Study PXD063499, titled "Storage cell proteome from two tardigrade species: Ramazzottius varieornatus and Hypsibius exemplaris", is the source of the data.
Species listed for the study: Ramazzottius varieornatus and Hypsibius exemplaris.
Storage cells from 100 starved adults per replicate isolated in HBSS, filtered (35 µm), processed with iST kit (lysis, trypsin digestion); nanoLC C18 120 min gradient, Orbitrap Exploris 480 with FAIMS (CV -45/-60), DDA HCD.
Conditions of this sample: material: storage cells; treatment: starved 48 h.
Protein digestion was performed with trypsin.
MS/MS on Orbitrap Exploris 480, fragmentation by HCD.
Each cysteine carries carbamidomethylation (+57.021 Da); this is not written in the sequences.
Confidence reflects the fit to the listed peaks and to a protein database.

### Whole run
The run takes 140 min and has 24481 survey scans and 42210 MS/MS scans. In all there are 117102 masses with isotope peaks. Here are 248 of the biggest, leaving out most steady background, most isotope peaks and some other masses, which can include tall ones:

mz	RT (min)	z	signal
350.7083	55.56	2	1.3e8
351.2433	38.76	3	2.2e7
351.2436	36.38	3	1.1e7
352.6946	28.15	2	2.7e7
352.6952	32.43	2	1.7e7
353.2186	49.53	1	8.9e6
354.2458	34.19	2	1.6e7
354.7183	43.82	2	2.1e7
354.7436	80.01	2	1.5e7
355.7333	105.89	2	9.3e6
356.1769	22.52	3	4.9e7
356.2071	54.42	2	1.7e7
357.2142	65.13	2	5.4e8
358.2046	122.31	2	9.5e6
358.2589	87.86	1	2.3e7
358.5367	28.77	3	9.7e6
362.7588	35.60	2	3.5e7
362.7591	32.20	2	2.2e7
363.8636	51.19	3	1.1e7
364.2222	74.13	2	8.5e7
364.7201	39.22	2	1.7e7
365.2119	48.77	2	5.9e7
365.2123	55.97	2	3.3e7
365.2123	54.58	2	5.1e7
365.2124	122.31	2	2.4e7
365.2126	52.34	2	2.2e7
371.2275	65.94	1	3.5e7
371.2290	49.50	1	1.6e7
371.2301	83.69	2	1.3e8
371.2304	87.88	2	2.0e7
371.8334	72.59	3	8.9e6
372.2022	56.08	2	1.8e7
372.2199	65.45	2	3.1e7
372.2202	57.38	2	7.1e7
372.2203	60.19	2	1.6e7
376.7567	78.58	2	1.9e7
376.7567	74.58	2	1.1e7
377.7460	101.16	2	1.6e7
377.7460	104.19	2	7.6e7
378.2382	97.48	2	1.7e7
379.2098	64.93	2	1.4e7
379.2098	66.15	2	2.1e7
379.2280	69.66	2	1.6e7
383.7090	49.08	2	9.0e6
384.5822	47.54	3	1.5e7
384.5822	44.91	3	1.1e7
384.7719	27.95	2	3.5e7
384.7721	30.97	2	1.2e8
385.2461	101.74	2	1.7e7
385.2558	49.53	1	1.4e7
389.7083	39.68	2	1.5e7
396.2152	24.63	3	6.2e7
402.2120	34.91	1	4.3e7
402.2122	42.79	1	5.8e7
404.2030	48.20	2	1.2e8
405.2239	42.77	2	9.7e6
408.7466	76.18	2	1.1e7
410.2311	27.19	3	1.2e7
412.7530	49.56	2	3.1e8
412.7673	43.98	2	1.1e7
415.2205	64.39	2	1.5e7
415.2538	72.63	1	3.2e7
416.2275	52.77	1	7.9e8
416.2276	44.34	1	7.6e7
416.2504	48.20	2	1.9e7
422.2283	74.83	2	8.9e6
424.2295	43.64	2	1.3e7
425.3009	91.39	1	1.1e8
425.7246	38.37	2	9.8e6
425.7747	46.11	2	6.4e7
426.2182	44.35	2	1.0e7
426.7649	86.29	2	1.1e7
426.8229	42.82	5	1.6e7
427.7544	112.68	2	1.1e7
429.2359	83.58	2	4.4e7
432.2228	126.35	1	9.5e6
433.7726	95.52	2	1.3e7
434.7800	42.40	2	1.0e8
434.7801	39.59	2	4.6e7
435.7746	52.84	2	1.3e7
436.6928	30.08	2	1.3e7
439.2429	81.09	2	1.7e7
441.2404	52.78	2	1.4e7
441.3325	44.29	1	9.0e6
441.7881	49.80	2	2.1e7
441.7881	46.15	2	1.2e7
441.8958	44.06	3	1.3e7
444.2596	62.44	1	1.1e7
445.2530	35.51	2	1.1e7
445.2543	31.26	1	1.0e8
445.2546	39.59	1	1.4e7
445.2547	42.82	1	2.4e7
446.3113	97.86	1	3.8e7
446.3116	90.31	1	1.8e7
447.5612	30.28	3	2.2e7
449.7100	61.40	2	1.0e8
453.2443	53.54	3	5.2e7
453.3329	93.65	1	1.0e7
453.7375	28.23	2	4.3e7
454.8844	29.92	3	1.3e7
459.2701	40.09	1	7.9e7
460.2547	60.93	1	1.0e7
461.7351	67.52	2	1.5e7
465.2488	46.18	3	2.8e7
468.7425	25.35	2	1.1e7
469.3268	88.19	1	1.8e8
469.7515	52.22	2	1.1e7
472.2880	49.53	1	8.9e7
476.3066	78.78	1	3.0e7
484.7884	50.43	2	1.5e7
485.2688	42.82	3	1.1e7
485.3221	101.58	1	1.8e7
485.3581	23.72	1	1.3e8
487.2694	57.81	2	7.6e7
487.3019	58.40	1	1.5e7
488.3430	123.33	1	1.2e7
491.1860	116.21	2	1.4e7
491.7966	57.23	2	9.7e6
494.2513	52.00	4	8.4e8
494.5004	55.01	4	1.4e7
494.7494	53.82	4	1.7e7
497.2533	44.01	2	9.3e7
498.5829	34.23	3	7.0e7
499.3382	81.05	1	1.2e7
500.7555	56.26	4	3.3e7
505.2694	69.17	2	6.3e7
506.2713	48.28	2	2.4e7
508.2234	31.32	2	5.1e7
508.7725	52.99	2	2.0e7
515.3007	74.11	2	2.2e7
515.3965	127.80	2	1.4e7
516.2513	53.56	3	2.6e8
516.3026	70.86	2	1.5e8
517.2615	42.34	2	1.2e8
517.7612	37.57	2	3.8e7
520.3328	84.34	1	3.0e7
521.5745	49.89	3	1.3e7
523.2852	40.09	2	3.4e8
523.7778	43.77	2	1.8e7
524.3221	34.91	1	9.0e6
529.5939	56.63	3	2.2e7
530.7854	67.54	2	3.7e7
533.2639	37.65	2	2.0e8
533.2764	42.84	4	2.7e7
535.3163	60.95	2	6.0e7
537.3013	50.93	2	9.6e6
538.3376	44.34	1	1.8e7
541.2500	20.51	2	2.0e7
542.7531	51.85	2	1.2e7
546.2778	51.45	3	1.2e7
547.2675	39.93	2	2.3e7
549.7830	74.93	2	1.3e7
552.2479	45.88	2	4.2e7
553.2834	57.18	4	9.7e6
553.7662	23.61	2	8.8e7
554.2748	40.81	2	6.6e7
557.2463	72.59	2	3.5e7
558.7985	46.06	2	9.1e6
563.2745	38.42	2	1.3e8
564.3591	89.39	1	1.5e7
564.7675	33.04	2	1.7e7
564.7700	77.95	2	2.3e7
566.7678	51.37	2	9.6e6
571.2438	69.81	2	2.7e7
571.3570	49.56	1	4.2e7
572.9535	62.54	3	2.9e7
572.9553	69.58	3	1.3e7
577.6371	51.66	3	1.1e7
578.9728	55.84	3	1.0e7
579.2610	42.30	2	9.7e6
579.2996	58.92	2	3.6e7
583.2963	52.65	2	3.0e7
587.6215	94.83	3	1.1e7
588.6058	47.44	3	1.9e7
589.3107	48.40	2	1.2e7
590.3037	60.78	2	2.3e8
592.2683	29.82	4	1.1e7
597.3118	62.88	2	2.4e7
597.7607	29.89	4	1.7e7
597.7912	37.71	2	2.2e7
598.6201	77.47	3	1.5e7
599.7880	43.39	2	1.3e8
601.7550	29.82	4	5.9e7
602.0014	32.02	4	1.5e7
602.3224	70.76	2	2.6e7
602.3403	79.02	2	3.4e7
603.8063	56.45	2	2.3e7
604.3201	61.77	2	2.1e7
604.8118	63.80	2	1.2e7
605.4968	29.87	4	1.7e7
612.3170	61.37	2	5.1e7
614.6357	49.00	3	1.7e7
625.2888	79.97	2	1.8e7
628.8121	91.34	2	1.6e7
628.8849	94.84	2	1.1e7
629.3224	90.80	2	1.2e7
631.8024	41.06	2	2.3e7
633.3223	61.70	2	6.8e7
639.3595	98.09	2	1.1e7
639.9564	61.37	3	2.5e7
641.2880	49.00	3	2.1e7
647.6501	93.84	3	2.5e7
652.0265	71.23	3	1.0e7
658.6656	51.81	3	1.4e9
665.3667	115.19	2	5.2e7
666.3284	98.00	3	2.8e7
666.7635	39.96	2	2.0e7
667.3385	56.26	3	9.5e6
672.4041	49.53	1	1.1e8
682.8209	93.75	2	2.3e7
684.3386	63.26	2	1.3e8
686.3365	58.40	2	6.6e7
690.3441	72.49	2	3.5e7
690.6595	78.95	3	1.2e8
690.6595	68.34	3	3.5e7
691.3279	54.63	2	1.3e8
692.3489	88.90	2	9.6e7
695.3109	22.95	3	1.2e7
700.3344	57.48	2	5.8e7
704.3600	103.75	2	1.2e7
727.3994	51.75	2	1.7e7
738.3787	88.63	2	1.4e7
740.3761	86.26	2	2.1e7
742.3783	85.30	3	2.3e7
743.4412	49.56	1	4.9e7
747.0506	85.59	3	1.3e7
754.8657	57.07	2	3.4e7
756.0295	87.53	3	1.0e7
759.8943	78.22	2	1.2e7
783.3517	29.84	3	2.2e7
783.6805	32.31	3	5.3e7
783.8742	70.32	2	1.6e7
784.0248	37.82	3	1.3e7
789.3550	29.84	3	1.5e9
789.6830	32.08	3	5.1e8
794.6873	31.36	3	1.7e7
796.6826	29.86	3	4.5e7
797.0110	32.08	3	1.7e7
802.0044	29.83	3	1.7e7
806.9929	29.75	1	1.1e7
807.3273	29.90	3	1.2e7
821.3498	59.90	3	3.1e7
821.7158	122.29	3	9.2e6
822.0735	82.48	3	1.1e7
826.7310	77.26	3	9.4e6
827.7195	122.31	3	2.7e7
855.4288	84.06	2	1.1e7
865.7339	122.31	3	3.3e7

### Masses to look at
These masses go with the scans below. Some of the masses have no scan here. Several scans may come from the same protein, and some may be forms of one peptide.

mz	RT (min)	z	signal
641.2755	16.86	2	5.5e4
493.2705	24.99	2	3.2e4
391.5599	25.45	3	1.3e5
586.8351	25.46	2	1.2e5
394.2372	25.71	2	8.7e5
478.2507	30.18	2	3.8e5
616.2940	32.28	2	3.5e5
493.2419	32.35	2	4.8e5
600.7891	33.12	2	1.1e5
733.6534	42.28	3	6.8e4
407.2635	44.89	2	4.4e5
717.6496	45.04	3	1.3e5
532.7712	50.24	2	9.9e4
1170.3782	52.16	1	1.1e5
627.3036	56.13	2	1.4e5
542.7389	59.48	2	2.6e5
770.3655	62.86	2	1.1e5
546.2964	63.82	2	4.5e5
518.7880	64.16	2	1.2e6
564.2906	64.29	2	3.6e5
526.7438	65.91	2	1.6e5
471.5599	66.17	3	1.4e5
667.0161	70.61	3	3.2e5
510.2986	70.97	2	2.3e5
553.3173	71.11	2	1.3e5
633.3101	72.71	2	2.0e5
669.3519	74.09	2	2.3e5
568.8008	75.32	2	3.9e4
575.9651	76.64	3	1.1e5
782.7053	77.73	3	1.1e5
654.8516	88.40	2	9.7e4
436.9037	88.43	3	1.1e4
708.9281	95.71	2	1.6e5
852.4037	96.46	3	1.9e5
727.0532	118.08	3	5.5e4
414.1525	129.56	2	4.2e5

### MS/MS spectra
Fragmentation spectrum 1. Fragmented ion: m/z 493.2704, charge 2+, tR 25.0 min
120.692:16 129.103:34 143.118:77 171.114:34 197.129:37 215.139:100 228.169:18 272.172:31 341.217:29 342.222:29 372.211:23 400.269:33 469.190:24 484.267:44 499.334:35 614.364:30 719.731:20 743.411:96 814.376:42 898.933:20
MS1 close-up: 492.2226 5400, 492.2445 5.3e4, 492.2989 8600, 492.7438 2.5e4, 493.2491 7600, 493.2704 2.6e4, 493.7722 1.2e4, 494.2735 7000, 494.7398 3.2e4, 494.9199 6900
Candidates, best first:
1. EIEDVKPR | probable, 95%
From: Pentatricopeptide repeat-containing protein 2, mitochondrial (BV898_06269, A0A1W0WX04)
Ion assignments: 215.139 (a2), 228.169 (int(VK)), 272.172 (y2), 372.211 (y6++), 400.269 (y3), 469.190 (b4-H2O), 484.267 (precursor-H2O++), 499.334 (y4), 614.364 (y5), 743.411 (y6)

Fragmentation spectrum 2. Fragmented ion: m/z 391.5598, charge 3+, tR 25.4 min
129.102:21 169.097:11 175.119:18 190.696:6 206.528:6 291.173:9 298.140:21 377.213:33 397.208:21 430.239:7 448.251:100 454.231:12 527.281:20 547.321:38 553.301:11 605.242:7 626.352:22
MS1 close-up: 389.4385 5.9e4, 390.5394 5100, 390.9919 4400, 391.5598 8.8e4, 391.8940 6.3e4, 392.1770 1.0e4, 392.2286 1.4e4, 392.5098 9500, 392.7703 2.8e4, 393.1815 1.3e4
Candidates, best first:
1. TKPAEVVATTR | confident, 99%
From: Elongation factor 2 (BV898_00862, A0A1W0XCE6)
Ion assignments: 169.097 (int(PA)), 175.119 (y1), 298.140 (int(PAE)), 377.213 (y3), 397.208 (int(PAEV)), 430.239 (y4-H2O), 448.251 (y4), 527.281 (b5), 547.321 (y5), 626.352 (b6)

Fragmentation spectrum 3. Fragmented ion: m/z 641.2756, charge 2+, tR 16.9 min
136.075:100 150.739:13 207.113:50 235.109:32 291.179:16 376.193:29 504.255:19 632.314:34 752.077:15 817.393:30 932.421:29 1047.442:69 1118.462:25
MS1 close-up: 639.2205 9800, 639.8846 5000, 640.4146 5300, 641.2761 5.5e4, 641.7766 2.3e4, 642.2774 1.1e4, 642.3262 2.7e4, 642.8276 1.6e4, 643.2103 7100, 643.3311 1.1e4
Candidates, best first:
1. YADDGQQQGGSR | confident, 99%
From: Pentatricopeptide repeat-containing protein 2, mitochondrial (BV898_06269, A0A1W0WX04)
Ion assignments: 136.075 (immonium Y), 207.113 (a2), 235.109 (b2), 376.193 (y4), 504.255 (y5), 632.314 (y6), 817.393 (y8), 932.421 (y9), 1047.442 (y10)

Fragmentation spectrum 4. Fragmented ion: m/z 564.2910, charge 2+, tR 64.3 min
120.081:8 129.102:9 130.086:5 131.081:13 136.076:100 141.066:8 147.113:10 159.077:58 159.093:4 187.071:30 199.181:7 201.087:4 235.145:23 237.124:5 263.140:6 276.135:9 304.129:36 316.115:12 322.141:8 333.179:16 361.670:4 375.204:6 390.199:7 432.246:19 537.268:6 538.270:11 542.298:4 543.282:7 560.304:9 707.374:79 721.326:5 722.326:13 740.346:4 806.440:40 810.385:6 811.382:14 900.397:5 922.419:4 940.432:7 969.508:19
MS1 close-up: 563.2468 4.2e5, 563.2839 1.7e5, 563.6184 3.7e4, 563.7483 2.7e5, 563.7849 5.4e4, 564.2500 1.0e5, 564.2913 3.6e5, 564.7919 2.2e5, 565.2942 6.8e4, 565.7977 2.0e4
Candidates, best first:
1. GTYVFQVGEK | confident, 99%
From: Hydroxysteroid dehydrogenase-like protein 2 (BV898_00723, A0A1W0XEH1)
Ion assignments: 120.081 (immonium F), 129.102 (y1-H2O), 130.086 (y1-NH3), 131.081 (a2), 136.076 (immonium Y), 141.066 (b2-H2O), 147.113 (y1), 159.077 (b2), 187.071 (int(GE)), 235.145 (int(YV-CO)), 263.140 (int(YV)), 276.135 (int(FQ)), 304.129 (b3-H2O), 322.141 (b3), 333.179 (y3), 375.204 (int(VFQ)), 432.246 (y4), 538.270 (int(YVFQ)), 542.298 (y5-H2O), 543.282 (y5-NH3), 560.304 (y5), 707.374 (y6), 806.440 (y7), 969.508 (y8)

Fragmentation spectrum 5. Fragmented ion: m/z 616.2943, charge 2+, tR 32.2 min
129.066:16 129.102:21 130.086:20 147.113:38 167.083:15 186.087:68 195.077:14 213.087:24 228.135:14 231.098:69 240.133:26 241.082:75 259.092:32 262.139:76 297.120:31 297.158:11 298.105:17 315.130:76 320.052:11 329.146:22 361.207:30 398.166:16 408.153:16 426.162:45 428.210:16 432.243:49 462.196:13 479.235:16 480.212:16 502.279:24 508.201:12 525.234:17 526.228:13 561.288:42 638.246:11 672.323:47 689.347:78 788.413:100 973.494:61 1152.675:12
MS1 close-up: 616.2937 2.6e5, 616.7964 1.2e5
Candidates, best first:
1. EEGQVQEAVDK | confident, 99%
From: Hydroxysteroid dehydrogenase-like protein 2 (BV898_00723, A0A1W0XEH1)
Ion assignments: 129.102 (y1-H2O), 130.086 (y1-NH3), 147.113 (y1), 186.087 (int(GQ)), 228.135 (int(QV)), 231.098 (a2), 241.082 (b2-H2O), 259.092 (b2), 262.139 (y2), 297.120 (int(EGQ-H2O)), 298.105 (b3-H2O), 315.130 (int(EGQ)), 329.146 (int(QEA)), 361.207 (y3), 426.162 (b4-H2O), 428.210 (int(VQEA)), 432.243 (y4), 525.234 (b5-H2O), 561.288 (y5), 672.323 (y6-NH3), 689.347 (y6), 788.413 (y7), 973.494 (y9)

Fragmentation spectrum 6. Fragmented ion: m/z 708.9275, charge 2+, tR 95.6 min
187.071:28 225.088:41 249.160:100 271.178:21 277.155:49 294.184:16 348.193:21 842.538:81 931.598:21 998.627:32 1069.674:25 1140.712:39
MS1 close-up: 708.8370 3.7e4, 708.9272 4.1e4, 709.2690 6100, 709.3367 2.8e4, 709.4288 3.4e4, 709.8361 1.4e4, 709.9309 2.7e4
Candidates, best first:
1. YIAAGVPTIILTGK | probable, 90%
From: Cytoplasmic aconitate hydratase (BV898_09679, A0A1W0WLW5)
Ion assignments: 249.160 (a2), 277.155 (b2), 348.193 (b3), 842.538 (y8), 998.627 (y10), 1069.674 (y11), 1140.712 (y12)

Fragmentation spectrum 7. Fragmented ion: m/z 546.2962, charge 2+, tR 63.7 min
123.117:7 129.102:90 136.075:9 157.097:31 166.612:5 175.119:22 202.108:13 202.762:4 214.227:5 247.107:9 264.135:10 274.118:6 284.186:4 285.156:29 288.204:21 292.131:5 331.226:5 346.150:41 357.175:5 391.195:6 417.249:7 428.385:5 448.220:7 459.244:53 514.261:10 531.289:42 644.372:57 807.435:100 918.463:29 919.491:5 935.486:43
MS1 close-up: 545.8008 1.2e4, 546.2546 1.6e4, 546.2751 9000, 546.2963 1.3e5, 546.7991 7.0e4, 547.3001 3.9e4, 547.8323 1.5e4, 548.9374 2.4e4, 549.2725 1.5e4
Candidates, best first:
1. GVQYLNEIR | confident, 99%
From: Elongation factor 2 (BV898_00862, A0A1W0XCE6)
Ion assignments: 129.102 (a2), 136.075 (immonium Y), 157.097 (b2), 175.119 (y1), 264.135 (int(QY-CO)), 285.156 (b3), 288.204 (y2), 292.131 (int(QY)), 357.175 (int(LNE)), 391.195 (int(VQY)), 417.249 (y3), 448.220 (b4), 459.244 (y7-H2O++), 514.261 (y4-NH3), 531.289 (y4), 644.372 (y5), 807.435 (y6), 918.463 (y7-NH3), 935.486 (y7)

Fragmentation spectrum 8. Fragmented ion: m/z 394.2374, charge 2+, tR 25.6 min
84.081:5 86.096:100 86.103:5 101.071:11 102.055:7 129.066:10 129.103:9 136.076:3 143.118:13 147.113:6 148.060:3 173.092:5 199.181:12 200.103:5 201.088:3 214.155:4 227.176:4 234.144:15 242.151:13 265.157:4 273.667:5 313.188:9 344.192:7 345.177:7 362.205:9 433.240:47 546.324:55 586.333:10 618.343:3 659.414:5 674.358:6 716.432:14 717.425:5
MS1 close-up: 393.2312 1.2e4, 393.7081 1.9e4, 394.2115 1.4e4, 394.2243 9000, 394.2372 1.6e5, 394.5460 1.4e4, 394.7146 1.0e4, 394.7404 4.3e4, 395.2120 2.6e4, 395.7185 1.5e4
Candidates, best first:
1. AGIIAQSK | confident, 99%
From: Elongation factor 2 (BV898_00862, A0A1W0XCE6)
Ion assignments: 84.081 (immonium K-NH3), 86.096 (immonium L/I), 101.071 (a2), 129.066 (b2), 129.103 (y1-H2O), 147.113 (y1), 199.181 (int(II-CO)), 200.103 (int(AQ)), 214.155 (a3), 227.176 (int(II)), 234.144 (y2), 242.151 (b3), 265.157 (y5-NH3++), 273.667 (y5++), 313.188 (int(IAQ)), 344.192 (y3-H2O), 345.177 (y3-NH3), 362.205 (y3), 433.240 (y4), 546.324 (y5), 659.414 (y6), 716.432 (y7)

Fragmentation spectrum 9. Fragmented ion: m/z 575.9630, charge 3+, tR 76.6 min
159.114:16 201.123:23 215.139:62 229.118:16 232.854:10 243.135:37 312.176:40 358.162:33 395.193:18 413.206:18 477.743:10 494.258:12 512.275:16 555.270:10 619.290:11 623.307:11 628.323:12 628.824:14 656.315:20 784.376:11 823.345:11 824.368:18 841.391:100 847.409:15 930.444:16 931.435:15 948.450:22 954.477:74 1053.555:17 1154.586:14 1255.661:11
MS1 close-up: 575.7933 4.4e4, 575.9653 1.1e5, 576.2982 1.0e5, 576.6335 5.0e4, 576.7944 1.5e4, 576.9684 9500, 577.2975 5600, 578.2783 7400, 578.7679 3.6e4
Candidates, best first:
1. IEDLTTVLGQTQDHR | confident, 99%
From: V-type proton ATPase subunit a (BV898_05534, A0A1W0WZ55)
Ion assignments: 201.123 (int(TV)), 215.139 (a2), 229.118 (int(DL)), 243.135 (b2), 312.176 (y2), 358.162 (b3), 477.743 (y8++), 555.270 (y4), 628.323 (y11++), 628.824 (y11++ isotope), 656.315 (y5), 784.376 (y6), 824.368 (y7-NH3), 841.391 (y7), 954.477 (y8), 1053.555 (y9), 1154.586 (y10), 1255.661 (y11)

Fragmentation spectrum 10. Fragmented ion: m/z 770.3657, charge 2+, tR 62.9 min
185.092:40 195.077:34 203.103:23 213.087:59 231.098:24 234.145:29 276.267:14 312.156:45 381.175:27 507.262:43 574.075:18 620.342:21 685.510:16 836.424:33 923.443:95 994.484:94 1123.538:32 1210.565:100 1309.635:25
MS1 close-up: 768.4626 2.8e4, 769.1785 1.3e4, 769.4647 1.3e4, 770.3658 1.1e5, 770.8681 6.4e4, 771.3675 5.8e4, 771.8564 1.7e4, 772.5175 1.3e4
Candidates, best first:
1. ETVSEASSEICLSK | confident, 99%
From: Elongation factor 2 (BV898_00862, A0A1W0XCE6)
Ion assignments: 203.103 (a2), 213.087 (b2-H2O), 231.098 (b2), 234.145 (y2), 312.156 (b3-H2O), 507.262 (y4), 620.342 (y5), 836.424 (y7), 923.443 (y8), 994.484 (y9), 1123.538 (y10), 1210.565 (y11), 1309.635 (y12)

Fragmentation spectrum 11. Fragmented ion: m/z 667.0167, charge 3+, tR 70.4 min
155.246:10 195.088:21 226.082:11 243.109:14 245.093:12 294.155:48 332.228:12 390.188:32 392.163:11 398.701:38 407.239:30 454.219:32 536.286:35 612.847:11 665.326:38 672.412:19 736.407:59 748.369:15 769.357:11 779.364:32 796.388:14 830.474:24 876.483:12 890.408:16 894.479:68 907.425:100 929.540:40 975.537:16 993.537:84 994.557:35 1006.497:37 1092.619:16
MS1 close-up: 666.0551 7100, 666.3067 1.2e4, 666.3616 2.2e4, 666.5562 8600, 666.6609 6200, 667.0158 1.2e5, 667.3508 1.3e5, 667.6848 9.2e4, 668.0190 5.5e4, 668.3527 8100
Candidates, best first:
1. GHVIEENQVVGTPM[+15.9949]FVVK | confident, 99%
From: Elongation factor 2 (BV898_00862, A0A1W0XCE6)
Ion assignments: 195.088 (b2), 243.109 (int(NQ)), 294.155 (b3), 390.188 (b7++), 392.163 (int(PM[+15.9949]F)), 407.239 (b4), 454.219 (b8++), 536.286 (b5), 665.326 (b6), 672.412 (y6-CH4SO), 736.407 (y6), 779.364 (b7), 830.474 (y8-CH4SO), 890.408 (b8-NH3), 894.479 (y8), 907.425 (b8), 929.540 (y9-CH4SO), 975.537 (y9-H2O), 993.537 (y9), 1006.497 (b9), 1092.619 (y10)

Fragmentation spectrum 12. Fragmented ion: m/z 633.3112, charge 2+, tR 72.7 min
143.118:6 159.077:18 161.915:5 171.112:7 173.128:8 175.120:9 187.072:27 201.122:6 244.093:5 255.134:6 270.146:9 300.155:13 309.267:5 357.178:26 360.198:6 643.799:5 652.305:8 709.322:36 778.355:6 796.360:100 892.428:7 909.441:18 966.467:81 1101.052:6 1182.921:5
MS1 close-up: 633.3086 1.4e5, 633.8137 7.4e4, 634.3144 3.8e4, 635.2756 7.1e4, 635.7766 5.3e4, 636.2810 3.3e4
Candidates, best first:
1. DALGLSGYENAR | confident, 99%
From: Pentatricopeptide repeat-containing protein 2, mitochondrial (BV898_06269, A0A1W0WX04)
Ion assignments: 143.118 (int(LG-CO)), 159.077 (a2), 171.112 (int(LG)), 173.128 (int(LS-CO)), 175.120 (y1), 187.072 (b2), 201.122 (int(LS)), 244.093 (int(EN)), 300.155 (b3), 357.178 (b4), 360.198 (y3), 652.305 (y5), 709.322 (y6), 778.355 (y7-H2O), 796.360 (y7), 892.428 (y8-NH3), 909.441 (y8), 966.467 (y9)

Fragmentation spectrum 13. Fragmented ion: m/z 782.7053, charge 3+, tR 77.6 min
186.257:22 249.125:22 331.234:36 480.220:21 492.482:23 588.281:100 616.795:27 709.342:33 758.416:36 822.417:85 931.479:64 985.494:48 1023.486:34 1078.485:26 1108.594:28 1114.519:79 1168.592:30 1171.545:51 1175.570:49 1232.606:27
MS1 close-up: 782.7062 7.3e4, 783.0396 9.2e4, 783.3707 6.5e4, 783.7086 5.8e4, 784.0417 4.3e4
Candidates, best first:
1. YRM[+15.9949]ELLYEGPM[+15.9949]DDEAAVAIK | probable, 90%
From: Elongation factor 2 (BV898_00862, A0A1W0XCE6)
Ion assignments: 331.234 (y3), 588.281 (y11++), 616.795 (y12++), 709.342 (b5), 758.416 (b6-CH4SO), 822.417 (b6), 931.479 (y9), 985.494 (b7), 1114.519 (b8), 1168.592 (y12-CH4SO), 1171.545 (b9), 1175.570 (y11), 1232.606 (y12)

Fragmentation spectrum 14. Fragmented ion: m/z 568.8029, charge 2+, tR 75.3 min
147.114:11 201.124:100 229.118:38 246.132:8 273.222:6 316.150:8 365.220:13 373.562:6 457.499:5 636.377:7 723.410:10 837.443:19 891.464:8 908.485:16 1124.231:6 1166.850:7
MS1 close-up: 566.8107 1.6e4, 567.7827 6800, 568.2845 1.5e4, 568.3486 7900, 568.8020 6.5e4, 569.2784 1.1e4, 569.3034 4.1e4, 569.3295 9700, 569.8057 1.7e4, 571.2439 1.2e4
Candidates, best first:
1. DLANSTGIFAK | confident, 99%
From: Sorting nexin-2 (RvY_11118-1, A0A1D1VHH7, Ramazzottius varieornatus)
Ion assignments: 147.114 (y1), 201.124 (a2), 229.118 (b2), 365.220 (y3), 636.377 (y6), 723.410 (y7), 837.443 (y8), 891.464 (y9-NH3), 908.485 (y9)

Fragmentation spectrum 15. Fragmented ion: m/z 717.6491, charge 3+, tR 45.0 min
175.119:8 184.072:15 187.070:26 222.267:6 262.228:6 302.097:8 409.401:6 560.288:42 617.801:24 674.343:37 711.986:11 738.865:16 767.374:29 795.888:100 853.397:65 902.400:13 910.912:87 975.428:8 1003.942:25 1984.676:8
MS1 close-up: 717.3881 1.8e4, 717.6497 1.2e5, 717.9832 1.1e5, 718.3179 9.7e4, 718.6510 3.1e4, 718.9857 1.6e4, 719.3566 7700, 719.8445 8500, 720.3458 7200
Candidates, best first:
1. GSGEDDGGELDSNAQAGYRPR | confident, 99%
From: Pentatricopeptide repeat-containing protein 2, mitochondrial (BV898_06269, A0A1W0WX04)
Ion assignments: 175.119 (y1), 184.072 (b3-H2O), 187.070 (int(GE)), 302.097 (int(GED)), 560.288 (y10++), 617.801 (y11++), 674.343 (y12++), 738.865 (y13++), 767.374 (y14++), 795.888 (y15++), 853.397 (y16++), 902.400 (y17-NH3++), 910.912 (y17++), 975.428 (y18++), 1003.942 (y19++)

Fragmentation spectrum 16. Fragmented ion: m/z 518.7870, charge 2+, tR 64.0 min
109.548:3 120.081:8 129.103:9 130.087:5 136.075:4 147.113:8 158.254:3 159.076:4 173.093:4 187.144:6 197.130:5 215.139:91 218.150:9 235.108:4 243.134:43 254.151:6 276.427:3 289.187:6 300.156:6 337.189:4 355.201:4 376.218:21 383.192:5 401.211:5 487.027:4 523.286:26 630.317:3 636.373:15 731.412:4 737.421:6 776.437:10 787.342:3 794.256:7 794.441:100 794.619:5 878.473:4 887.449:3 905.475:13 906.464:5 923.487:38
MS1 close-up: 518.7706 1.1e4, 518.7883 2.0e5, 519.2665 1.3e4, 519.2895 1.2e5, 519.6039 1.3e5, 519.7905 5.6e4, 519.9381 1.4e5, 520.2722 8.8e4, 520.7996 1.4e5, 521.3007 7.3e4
Candidates, best first:
1. LEGTIFSAAK | confident, 99%
From: Hydroxysteroid dehydrogenase-like protein 2 (BV898_00723, A0A1W0XEH1)
Ion assignments: 120.081 (immonium F), 129.103 (y1-H2O), 130.087 (y1-NH3), 147.113 (y1), 159.076 (int(GT)), 215.139 (a2), 218.150 (y2), 235.108 (int(FS)), 243.134 (b2), 289.187 (y3), 300.156 (b3), 376.218 (y4), 383.192 (b4-H2O), 523.286 (y5), 636.373 (y6), 737.421 (y7), 776.437 (y8-H2O), 794.441 (y8), 905.475 (y9-H2O), 906.464 (y9-NH3), 923.487 (y9)

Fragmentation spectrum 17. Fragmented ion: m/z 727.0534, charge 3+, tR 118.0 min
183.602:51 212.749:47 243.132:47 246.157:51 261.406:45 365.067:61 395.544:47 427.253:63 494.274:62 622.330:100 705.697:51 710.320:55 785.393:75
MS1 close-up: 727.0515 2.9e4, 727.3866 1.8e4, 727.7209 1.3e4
Candidates, best first:
1. ALLELQLQQEDLYQTFAR | probable, 90%
From: Elongation factor 2 (BV898_00862, A0A1W0XCE6)
Ion assignments: 243.132 (int(LE)), 246.157 (y2), 427.253 (b4), 494.274 (y4), 622.330 (y5), 785.393 (y6)

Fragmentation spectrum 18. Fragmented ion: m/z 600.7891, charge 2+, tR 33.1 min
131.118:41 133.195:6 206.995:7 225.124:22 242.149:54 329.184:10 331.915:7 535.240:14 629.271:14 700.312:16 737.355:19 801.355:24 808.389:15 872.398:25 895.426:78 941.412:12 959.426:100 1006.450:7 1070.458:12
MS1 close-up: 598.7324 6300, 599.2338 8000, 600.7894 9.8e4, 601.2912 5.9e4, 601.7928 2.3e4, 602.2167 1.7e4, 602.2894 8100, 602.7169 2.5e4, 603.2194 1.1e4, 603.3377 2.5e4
Candidates, best first:
1. LQSATAYM[+15.9949]SGR | confident, 99%
From: Hydroxysteroid dehydrogenase-like protein 2 (BV898_00723, A0A1W0XEH1)
Ion assignments: 225.124 (b2-NH3), 242.149 (b2), 329.184 (b3), 535.240 (y10-H2O++), 629.271 (y5), 700.312 (y6), 737.355 (y7-CH4SO), 801.355 (y7), 872.398 (y8), 895.426 (y9-CH4SO), 941.412 (y9-H2O), 959.426 (y9), 1070.458 (y10-NH3)

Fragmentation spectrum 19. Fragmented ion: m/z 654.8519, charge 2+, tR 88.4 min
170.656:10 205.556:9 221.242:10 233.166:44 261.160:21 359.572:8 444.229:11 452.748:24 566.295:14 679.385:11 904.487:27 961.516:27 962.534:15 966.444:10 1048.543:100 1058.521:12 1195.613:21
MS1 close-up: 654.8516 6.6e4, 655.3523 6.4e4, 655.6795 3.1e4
Candidates, best first:
1. IFSGPQLDLYR | confident, 99%
From: Cytoplasmic aconitate hydratase (BV898_09679, A0A1W0WLW5)
Ion assignments: 233.166 (a2), 261.160 (b2), 452.748 (y7++), 566.295 (y4), 679.385 (y5), 904.487 (y7), 961.516 (y8), 1048.543 (y9), 1195.613 (y10)

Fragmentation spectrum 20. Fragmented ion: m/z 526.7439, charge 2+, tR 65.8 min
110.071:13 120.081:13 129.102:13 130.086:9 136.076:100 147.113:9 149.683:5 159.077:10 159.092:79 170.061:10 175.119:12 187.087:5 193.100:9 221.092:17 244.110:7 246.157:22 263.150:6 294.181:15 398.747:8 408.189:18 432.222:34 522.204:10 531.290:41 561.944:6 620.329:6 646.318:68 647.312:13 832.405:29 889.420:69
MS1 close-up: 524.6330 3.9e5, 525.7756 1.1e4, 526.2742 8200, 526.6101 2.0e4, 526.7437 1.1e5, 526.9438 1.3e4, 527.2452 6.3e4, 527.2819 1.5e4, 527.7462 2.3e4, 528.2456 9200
Candidates, best first:
1. YGWDVGEAR | confident, 99%
From: Elongation factor 2 (BV898_00862, A0A1W0XCE6)
Ion assignments: 136.076 (immonium Y), 159.092 (immonium W), 175.119 (y1), 193.100 (a2), 221.092 (b2), 244.110 (int(GW)), 246.157 (y2), 408.189 (y7-NH3++), 432.222 (y4), 522.204 (b4), 531.290 (y5), 646.318 (y6), 832.405 (y7), 889.420 (y8)

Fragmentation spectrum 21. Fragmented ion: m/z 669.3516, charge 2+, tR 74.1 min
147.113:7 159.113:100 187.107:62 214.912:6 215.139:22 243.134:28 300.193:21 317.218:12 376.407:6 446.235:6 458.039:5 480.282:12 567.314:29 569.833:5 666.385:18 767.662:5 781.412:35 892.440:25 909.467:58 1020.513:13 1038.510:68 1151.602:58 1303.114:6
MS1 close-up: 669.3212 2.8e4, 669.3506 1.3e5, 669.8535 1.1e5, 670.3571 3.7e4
Candidates, best first:
1. SVLEQDVSYGLK | confident, 99%
From: Pentatricopeptide repeat-containing protein 2, mitochondrial (BV898_06269, A0A1W0WX04)
Ion assignments: 147.113 (y1), 159.113 (a2), 187.107 (b2), 215.139 (int(LE-CO)), 243.134 (int(LE)), 300.193 (b3), 317.218 (y3), 446.235 (y8-H2O++), 480.282 (y4), 567.314 (y5), 666.385 (y6), 781.412 (y7), 892.440 (y8-NH3), 909.467 (y8), 1020.513 (y9-H2O), 1038.510 (y9), 1151.602 (y10)

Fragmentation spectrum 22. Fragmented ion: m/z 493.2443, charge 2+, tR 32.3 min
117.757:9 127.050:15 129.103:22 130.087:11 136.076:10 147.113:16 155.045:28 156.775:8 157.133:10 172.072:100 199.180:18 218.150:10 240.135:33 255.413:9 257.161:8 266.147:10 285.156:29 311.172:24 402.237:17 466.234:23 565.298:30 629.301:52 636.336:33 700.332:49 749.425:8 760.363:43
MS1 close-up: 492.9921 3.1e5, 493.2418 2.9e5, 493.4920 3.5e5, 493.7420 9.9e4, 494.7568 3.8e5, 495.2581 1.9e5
Candidates, best first:
1. GNLAYTM[+15.9949]AK picked at isotope +1 | probable, 90%
From: Hydroxysteroid dehydrogenase-like protein 2 (BV898_00723, A0A1W0XEH1)
Ion assignments: 129.103 (y1-H2O), 130.087 (y1-NH3), 136.076 (immonium Y), 147.113 (y1), 155.045 (b2-NH3), 172.072 (b2), 218.150 (y2), 257.161 (a3), 285.156 (b3), 402.237 (y4-CH4SO), 466.234 (y4), 565.298 (y5-CH4SO), 629.301 (y5), 636.336 (y6-CH4SO), 700.332 (y6), 749.425 (y7-CH4SO)

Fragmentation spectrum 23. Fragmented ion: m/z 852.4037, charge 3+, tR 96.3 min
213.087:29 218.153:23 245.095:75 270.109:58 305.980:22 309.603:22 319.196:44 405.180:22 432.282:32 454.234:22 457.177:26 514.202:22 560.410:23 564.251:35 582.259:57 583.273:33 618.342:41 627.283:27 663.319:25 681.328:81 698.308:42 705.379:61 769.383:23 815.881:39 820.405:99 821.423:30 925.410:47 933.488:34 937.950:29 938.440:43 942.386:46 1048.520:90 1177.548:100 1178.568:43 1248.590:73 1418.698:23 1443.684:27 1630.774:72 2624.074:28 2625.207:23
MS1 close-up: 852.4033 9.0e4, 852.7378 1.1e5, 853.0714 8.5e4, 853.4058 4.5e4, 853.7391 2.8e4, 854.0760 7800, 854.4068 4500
Candidates, best first:
1. LYM[+15.9949]SAVPM[+15.9949]PDGLAEDIDSGEITAK | confident, 99%
From: Elongation factor 2 (BV898_00862, A0A1W0XCE6)
Ion assignments: 213.087 (int(PD)), 218.153 (y2), 245.095 (int(PM[+15.9949])), 270.109 (int(PDG)), 319.196 (y3), 405.180 (int(M[+15.9949]SAV)), 432.282 (y4), 457.177 (int(PM[+15.9949]PD)), 564.251 (b5-H2O), 582.259 (b5), 583.273 (int(PDGLAE)), 618.342 (y6), 627.283 (int(PM[+15.9949]PDGL)), 663.319 (b6-H2O), 681.328 (b6), 705.379 (y7), 815.881 (y16++), 820.405 (y8), 925.410 (b8), 933.488 (y9), 937.950 (y18++), 1048.520 (y10), 1177.548 (y11), 1248.590 (y12), 1418.698 (y14), 1443.684 (b14-CH4SO), 1630.774 (y16)

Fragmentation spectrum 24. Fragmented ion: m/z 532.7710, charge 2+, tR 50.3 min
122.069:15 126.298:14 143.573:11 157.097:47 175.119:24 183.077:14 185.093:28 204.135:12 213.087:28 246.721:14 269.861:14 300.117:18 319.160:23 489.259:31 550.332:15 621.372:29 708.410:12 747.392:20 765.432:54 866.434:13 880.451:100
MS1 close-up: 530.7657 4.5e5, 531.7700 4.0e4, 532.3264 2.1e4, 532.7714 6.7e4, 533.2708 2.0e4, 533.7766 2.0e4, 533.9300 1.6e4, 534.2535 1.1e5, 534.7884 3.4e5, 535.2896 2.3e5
Candidates, best first:
1. SPDGSAVYLR | confident, 99%
From: Cytoplasmic aconitate hydratase (BV898_09679, A0A1W0WLW5)
Ion assignments: 157.097 (a2), 175.119 (y1), 185.093 (b2), 213.087 (int(PD)), 300.117 (b3), 489.259 (y9++), 550.332 (y4), 621.372 (y5), 708.410 (y6), 765.432 (y7), 880.451 (y8)

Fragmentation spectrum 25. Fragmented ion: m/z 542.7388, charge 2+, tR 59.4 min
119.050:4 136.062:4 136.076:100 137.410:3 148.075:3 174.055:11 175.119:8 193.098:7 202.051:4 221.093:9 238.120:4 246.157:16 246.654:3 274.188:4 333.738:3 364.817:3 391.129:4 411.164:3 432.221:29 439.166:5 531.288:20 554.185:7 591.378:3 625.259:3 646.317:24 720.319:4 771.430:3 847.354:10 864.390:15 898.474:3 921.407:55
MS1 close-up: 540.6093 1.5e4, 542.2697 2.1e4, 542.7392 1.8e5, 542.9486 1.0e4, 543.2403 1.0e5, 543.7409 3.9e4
Compared with scan 20, this peptide measures about 31.99 Da heavier. The peaks in common include that scan's b2, y1, y2, y4, y5 and y6. Shifted by that mass: that scan's b4 to 554.185, y7 to 864.390, y8 to 921.407.
Candidates, best first:
1. YGW[+31.9898]DVGEAR | probable, 90%
From: Elongation factor 2 (BV898_00862, A0A1W0XCE6)
Ion assignments: 136.076 (immonium Y), 175.119 (y1), 193.098 (a2), 221.093 (b2), 246.157 (y2), 391.129 (int(GW[+31.9898]D)), 411.164 (a3), 432.221 (y4), 439.166 (b3), 531.288 (y5), 554.185 (b4), 646.317 (y6), 847.354 (y7-NH3), 864.390 (y7), 921.407 (y8)

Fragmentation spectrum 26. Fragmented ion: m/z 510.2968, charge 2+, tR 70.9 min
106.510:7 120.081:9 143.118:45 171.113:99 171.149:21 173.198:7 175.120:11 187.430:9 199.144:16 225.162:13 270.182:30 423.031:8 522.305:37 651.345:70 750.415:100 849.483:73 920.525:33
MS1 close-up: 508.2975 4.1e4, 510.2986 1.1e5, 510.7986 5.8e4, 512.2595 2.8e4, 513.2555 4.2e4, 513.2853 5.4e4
Candidates, best first:
1. VAVVEAYLR | confident, 99%
From: Cytoplasmic aconitate hydratase (BV898_09679, A0A1W0WLW5)
Ion assignments: 143.118 (a2), 171.113 (b2), 171.149 (int(VV-CO)), 175.120 (y1), 199.144 (int(VV)), 270.182 (b3), 522.305 (y4), 651.345 (y5), 750.415 (y6), 849.483 (y7), 920.525 (y8)

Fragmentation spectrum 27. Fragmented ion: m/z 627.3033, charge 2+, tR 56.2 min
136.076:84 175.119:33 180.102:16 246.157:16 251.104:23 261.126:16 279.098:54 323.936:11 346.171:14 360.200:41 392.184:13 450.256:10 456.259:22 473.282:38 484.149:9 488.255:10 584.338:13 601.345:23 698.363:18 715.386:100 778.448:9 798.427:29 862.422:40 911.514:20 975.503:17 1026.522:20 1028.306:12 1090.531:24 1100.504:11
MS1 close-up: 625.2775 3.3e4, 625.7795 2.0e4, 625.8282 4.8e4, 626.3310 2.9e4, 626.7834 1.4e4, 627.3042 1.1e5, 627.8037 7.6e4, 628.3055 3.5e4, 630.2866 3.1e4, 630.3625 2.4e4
Candidates, best first:
1. YDLM[+15.9949]NQINAR | confident, 99%
From: Hydroxysteroid dehydrogenase-like protein 2 (BV898_00723, A0A1W0XEH1)
Ion assignments: 136.076 (immonium Y), 175.119 (y1), 246.157 (y2), 251.104 (a2), 261.126 (int(LM[+15.9949])), 279.098 (b2), 360.200 (y3), 392.184 (b3), 456.259 (y4-NH3), 473.282 (y4), 488.255 (y8++), 601.345 (y5), 698.363 (y6-NH3), 715.386 (y6), 798.427 (y7-CH4SO), 862.422 (y7), 911.514 (y8-CH4SO), 975.503 (y8), 1090.531 (y9)

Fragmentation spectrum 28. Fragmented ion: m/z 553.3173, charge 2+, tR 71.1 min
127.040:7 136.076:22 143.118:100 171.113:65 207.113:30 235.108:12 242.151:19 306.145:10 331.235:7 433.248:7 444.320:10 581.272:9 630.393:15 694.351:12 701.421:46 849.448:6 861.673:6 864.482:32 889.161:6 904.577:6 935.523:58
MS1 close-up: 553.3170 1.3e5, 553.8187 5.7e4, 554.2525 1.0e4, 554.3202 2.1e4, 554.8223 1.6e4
Candidates, best first:
1. AVAYAADLALK | confident, 99%
From: Pentatricopeptide repeat-containing protein 2, mitochondrial (BV898_06269, A0A1W0WX04)
Ion assignments: 136.076 (immonium Y), 143.118 (a2), 171.113 (b2), 207.113 (int(AY-CO)), 235.108 (int(AY)), 242.151 (b3), 306.145 (int(AYA)), 331.235 (y3), 444.320 (y4), 701.421 (y7), 864.482 (y8), 935.523 (y9)

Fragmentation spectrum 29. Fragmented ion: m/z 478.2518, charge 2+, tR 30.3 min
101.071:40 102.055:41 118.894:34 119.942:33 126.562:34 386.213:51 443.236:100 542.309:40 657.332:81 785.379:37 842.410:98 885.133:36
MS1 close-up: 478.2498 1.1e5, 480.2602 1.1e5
Candidates, best first:
1. LGQDVGPGGR | confident, 99%
From: Pentatricopeptide repeat-containing protein 2, mitochondrial (BV898_06269, A0A1W0WX04)
Ion assignments: 101.071 (immonium Q), 386.213 (y4), 443.236 (y5), 542.309 (y6), 657.332 (y7), 785.379 (y8), 842.410 (y9)

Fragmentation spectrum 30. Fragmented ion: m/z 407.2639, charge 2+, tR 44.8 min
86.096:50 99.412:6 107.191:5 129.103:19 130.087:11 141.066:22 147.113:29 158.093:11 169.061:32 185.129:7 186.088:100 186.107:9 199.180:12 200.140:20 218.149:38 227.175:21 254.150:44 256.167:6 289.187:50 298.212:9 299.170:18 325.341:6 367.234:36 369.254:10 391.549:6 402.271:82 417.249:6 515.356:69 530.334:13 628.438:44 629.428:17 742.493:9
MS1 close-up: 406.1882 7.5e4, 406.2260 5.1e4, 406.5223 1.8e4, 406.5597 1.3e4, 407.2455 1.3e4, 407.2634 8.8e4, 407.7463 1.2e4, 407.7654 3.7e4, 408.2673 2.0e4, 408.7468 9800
Candidates, best first:
1. ANLIIAAK | possible, 50%
2. ANIIIAAK | possible, 50%
From: Hydroxysteroid dehydrogenase-like protein 2 (BV898_00723, A0A1W0XEH1)
Ion assignments (first sequence): 86.096 (immonium L/I), 129.103 (y1-H2O), 130.087 (y1-NH3), 147.113 (y1), 158.093 (a2), 169.061 (b2-NH3), 185.129 (int(IA)), 186.088 (b2), 199.180 (int(LI-CO)), 200.140 (y2-H2O), 218.149 (y2), 227.175 (int(LI)), 256.167 (int(IAA)), 289.187 (y3), 298.212 (int(IIA)), 299.170 (b3), 402.271 (y4), 515.356 (y5), 628.438 (y6)

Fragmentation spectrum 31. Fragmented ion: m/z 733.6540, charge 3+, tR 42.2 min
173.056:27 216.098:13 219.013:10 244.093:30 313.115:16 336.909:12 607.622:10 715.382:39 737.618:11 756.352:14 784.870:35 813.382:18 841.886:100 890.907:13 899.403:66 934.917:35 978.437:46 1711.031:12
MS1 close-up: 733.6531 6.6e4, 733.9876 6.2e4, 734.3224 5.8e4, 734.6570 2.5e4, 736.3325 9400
Candidates, best first:
1. DGASADGGGGGYNSNAEAGYRPR | probable, 90%
From: Pentatricopeptide repeat-containing protein 2, mitochondrial (BV898_06269, A0A1W0WX04)
Ion assignments: 173.056 (b2), 216.098 (a3), 244.093 (b3), 313.115 (b4-H2O), 756.352 (y14++), 784.870 (y15++), 813.382 (y16++), 841.886 (y17++), 899.403 (y18++), 934.917 (y19++), 978.437 (y20++)

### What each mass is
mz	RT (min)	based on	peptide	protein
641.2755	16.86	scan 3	YADDGQQQGGSR	Pentatricopeptide repeat-containing protein 2, mitochondrial (A0A1W0WX04)
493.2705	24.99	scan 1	EIEDVKPR	Pentatricopeptide repeat-containing protein 2, mitochondrial (A0A1W0WX04)
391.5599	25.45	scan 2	TKPAEVVATTR	Elongation factor 2 (A0A1W0XCE6)
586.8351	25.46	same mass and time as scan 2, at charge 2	TKPAEVVATTR	Elongation factor 2 (A0A1W0XCE6)
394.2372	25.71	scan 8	AGIIAQSK	Elongation factor 2 (A0A1W0XCE6)
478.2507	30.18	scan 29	LGQDVGPGGR	Pentatricopeptide repeat-containing protein 2, mitochondrial (A0A1W0WX04)
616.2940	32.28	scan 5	EEGQVQEAVDK	Hydroxysteroid dehydrogenase-like protein 2 (A0A1W0XEH1)
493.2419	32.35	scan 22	GNLAYTM[+15.9949]AK picked at isotope +1	Hydroxysteroid dehydrogenase-like protein 2 (A0A1W0XEH1)
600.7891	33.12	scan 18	LQSATAYM[+15.9949]SGR	Hydroxysteroid dehydrogenase-like protein 2 (A0A1W0XEH1)
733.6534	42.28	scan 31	DGASADGGGGGYNSNAEAGYRPR	Pentatricopeptide repeat-containing protein 2, mitochondrial (A0A1W0WX04)
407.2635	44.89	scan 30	ANLIIAAK (I or L uncertain)	Hydroxysteroid dehydrogenase-like protein 2 (A0A1W0XEH1)
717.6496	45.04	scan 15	GSGEDDGGELDSNAQAGYRPR	Pentatricopeptide repeat-containing protein 2, mitochondrial (A0A1W0WX04)
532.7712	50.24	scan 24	SPDGSAVYLR	Cytoplasmic aconitate hydratase (A0A1W0WLW5)
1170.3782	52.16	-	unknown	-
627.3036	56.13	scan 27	YDLM[+15.9949]NQINAR	Hydroxysteroid dehydrogenase-like protein 2 (A0A1W0XEH1)
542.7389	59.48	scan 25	YGW[+31.9898]DVGEAR	Elongation factor 2 (A0A1W0XCE6)
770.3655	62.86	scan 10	ETVSEASSEICLSK	Elongation factor 2 (A0A1W0XCE6)
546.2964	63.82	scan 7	GVQYLNEIR	Elongation factor 2 (A0A1W0XCE6)
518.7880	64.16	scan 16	LEGTIFSAAK	Hydroxysteroid dehydrogenase-like protein 2 (A0A1W0XEH1)
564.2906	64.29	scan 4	GTYVFQVGEK	Hydroxysteroid dehydrogenase-like protein 2 (A0A1W0XEH1)
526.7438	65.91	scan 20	YGWDVGEAR	Elongation factor 2 (A0A1W0XCE6)
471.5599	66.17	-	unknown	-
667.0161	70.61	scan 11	GHVIEENQVVGTPM[+15.9949]FVVK	Elongation factor 2 (A0A1W0XCE6)
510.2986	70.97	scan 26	VAVVEAYLR	Cytoplasmic aconitate hydratase (A0A1W0WLW5)
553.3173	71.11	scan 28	AVAYAADLALK	Pentatricopeptide repeat-containing protein 2, mitochondrial (A0A1W0WX04)
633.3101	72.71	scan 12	DALGLSGYENAR	Pentatricopeptide repeat-containing protein 2, mitochondrial (A0A1W0WX04)
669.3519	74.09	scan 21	SVLEQDVSYGLK	Pentatricopeptide repeat-containing protein 2, mitochondrial (A0A1W0WX04)
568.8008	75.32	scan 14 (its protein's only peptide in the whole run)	DLANSTGIFAK	Sorting nexin-2 (A0A1D1VHH7) (rests on one peptide)
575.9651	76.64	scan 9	IEDLTTVLGQTQDHR	V-type proton ATPase subunit a (A0A1W0WZ55)
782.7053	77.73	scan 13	YRM[+15.9949]ELLYEGPM[+15.9949]DDEAAVAIK	Elongation factor 2 (A0A1W0XCE6)
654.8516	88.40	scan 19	IFSGPQLDLYR	Cytoplasmic aconitate hydratase (A0A1W0WLW5)
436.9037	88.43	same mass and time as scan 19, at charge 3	IFSGPQLDLYR	Cytoplasmic aconitate hydratase (A0A1W0WLW5)
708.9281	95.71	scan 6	YIAAGVPTIILTGK	Cytoplasmic aconitate hydratase (A0A1W0WLW5)
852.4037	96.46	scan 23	LYM[+15.9949]SAVPM[+15.9949]PDGLAEDIDSGEITAK	Elongation factor 2 (A0A1W0XCE6)
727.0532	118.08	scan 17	ALLELQLQQEDLYQTFAR	Elongation factor 2 (A0A1W0XCE6)
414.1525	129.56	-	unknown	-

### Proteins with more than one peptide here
- Scans 1, 3, 12, 15, 21, 28, 29 and 31: 8 peptides of Pentatricopeptide repeat-containing protein 2, mitochondrial (BV898_06269, A0A1W0WX04). These scans cover residues 46-57, 240-250, 295-306, 362-379, 401-412, 479-499 and 507-529 of its 549 residues.
- Scans 2, 7, 8, 10, 11, 13, 17, 20, 23 and 25: 9 peptides of Elongation factor 2 (BV898_00862, A0A1W0XCE6). These scans cover residues 43-50, 168-185, 355-374, 569-582, 590-613, 627-635, 656-664, 756-773 and 817-827 of its 846 residues.
- Scans 4, 5, 16, 18, 22, 27 and 30: 7 peptides of Hydroxysteroid dehydrogenase-like protein 2 (BV898_00723, A0A1W0XEH1). These scans cover residues 34-41, 49-58, 76-86, 117-126, 163-171, 330-339 and 379-389 of its 412 residues.
- Scans 6, 19, 24 and 26: 4 peptides of Cytoplasmic aconitate hydratase (BV898_09679, A0A1W0WLW5). These scans cover residues 27-37, 335-343, 583-592 and 764-777 of its 896 residues.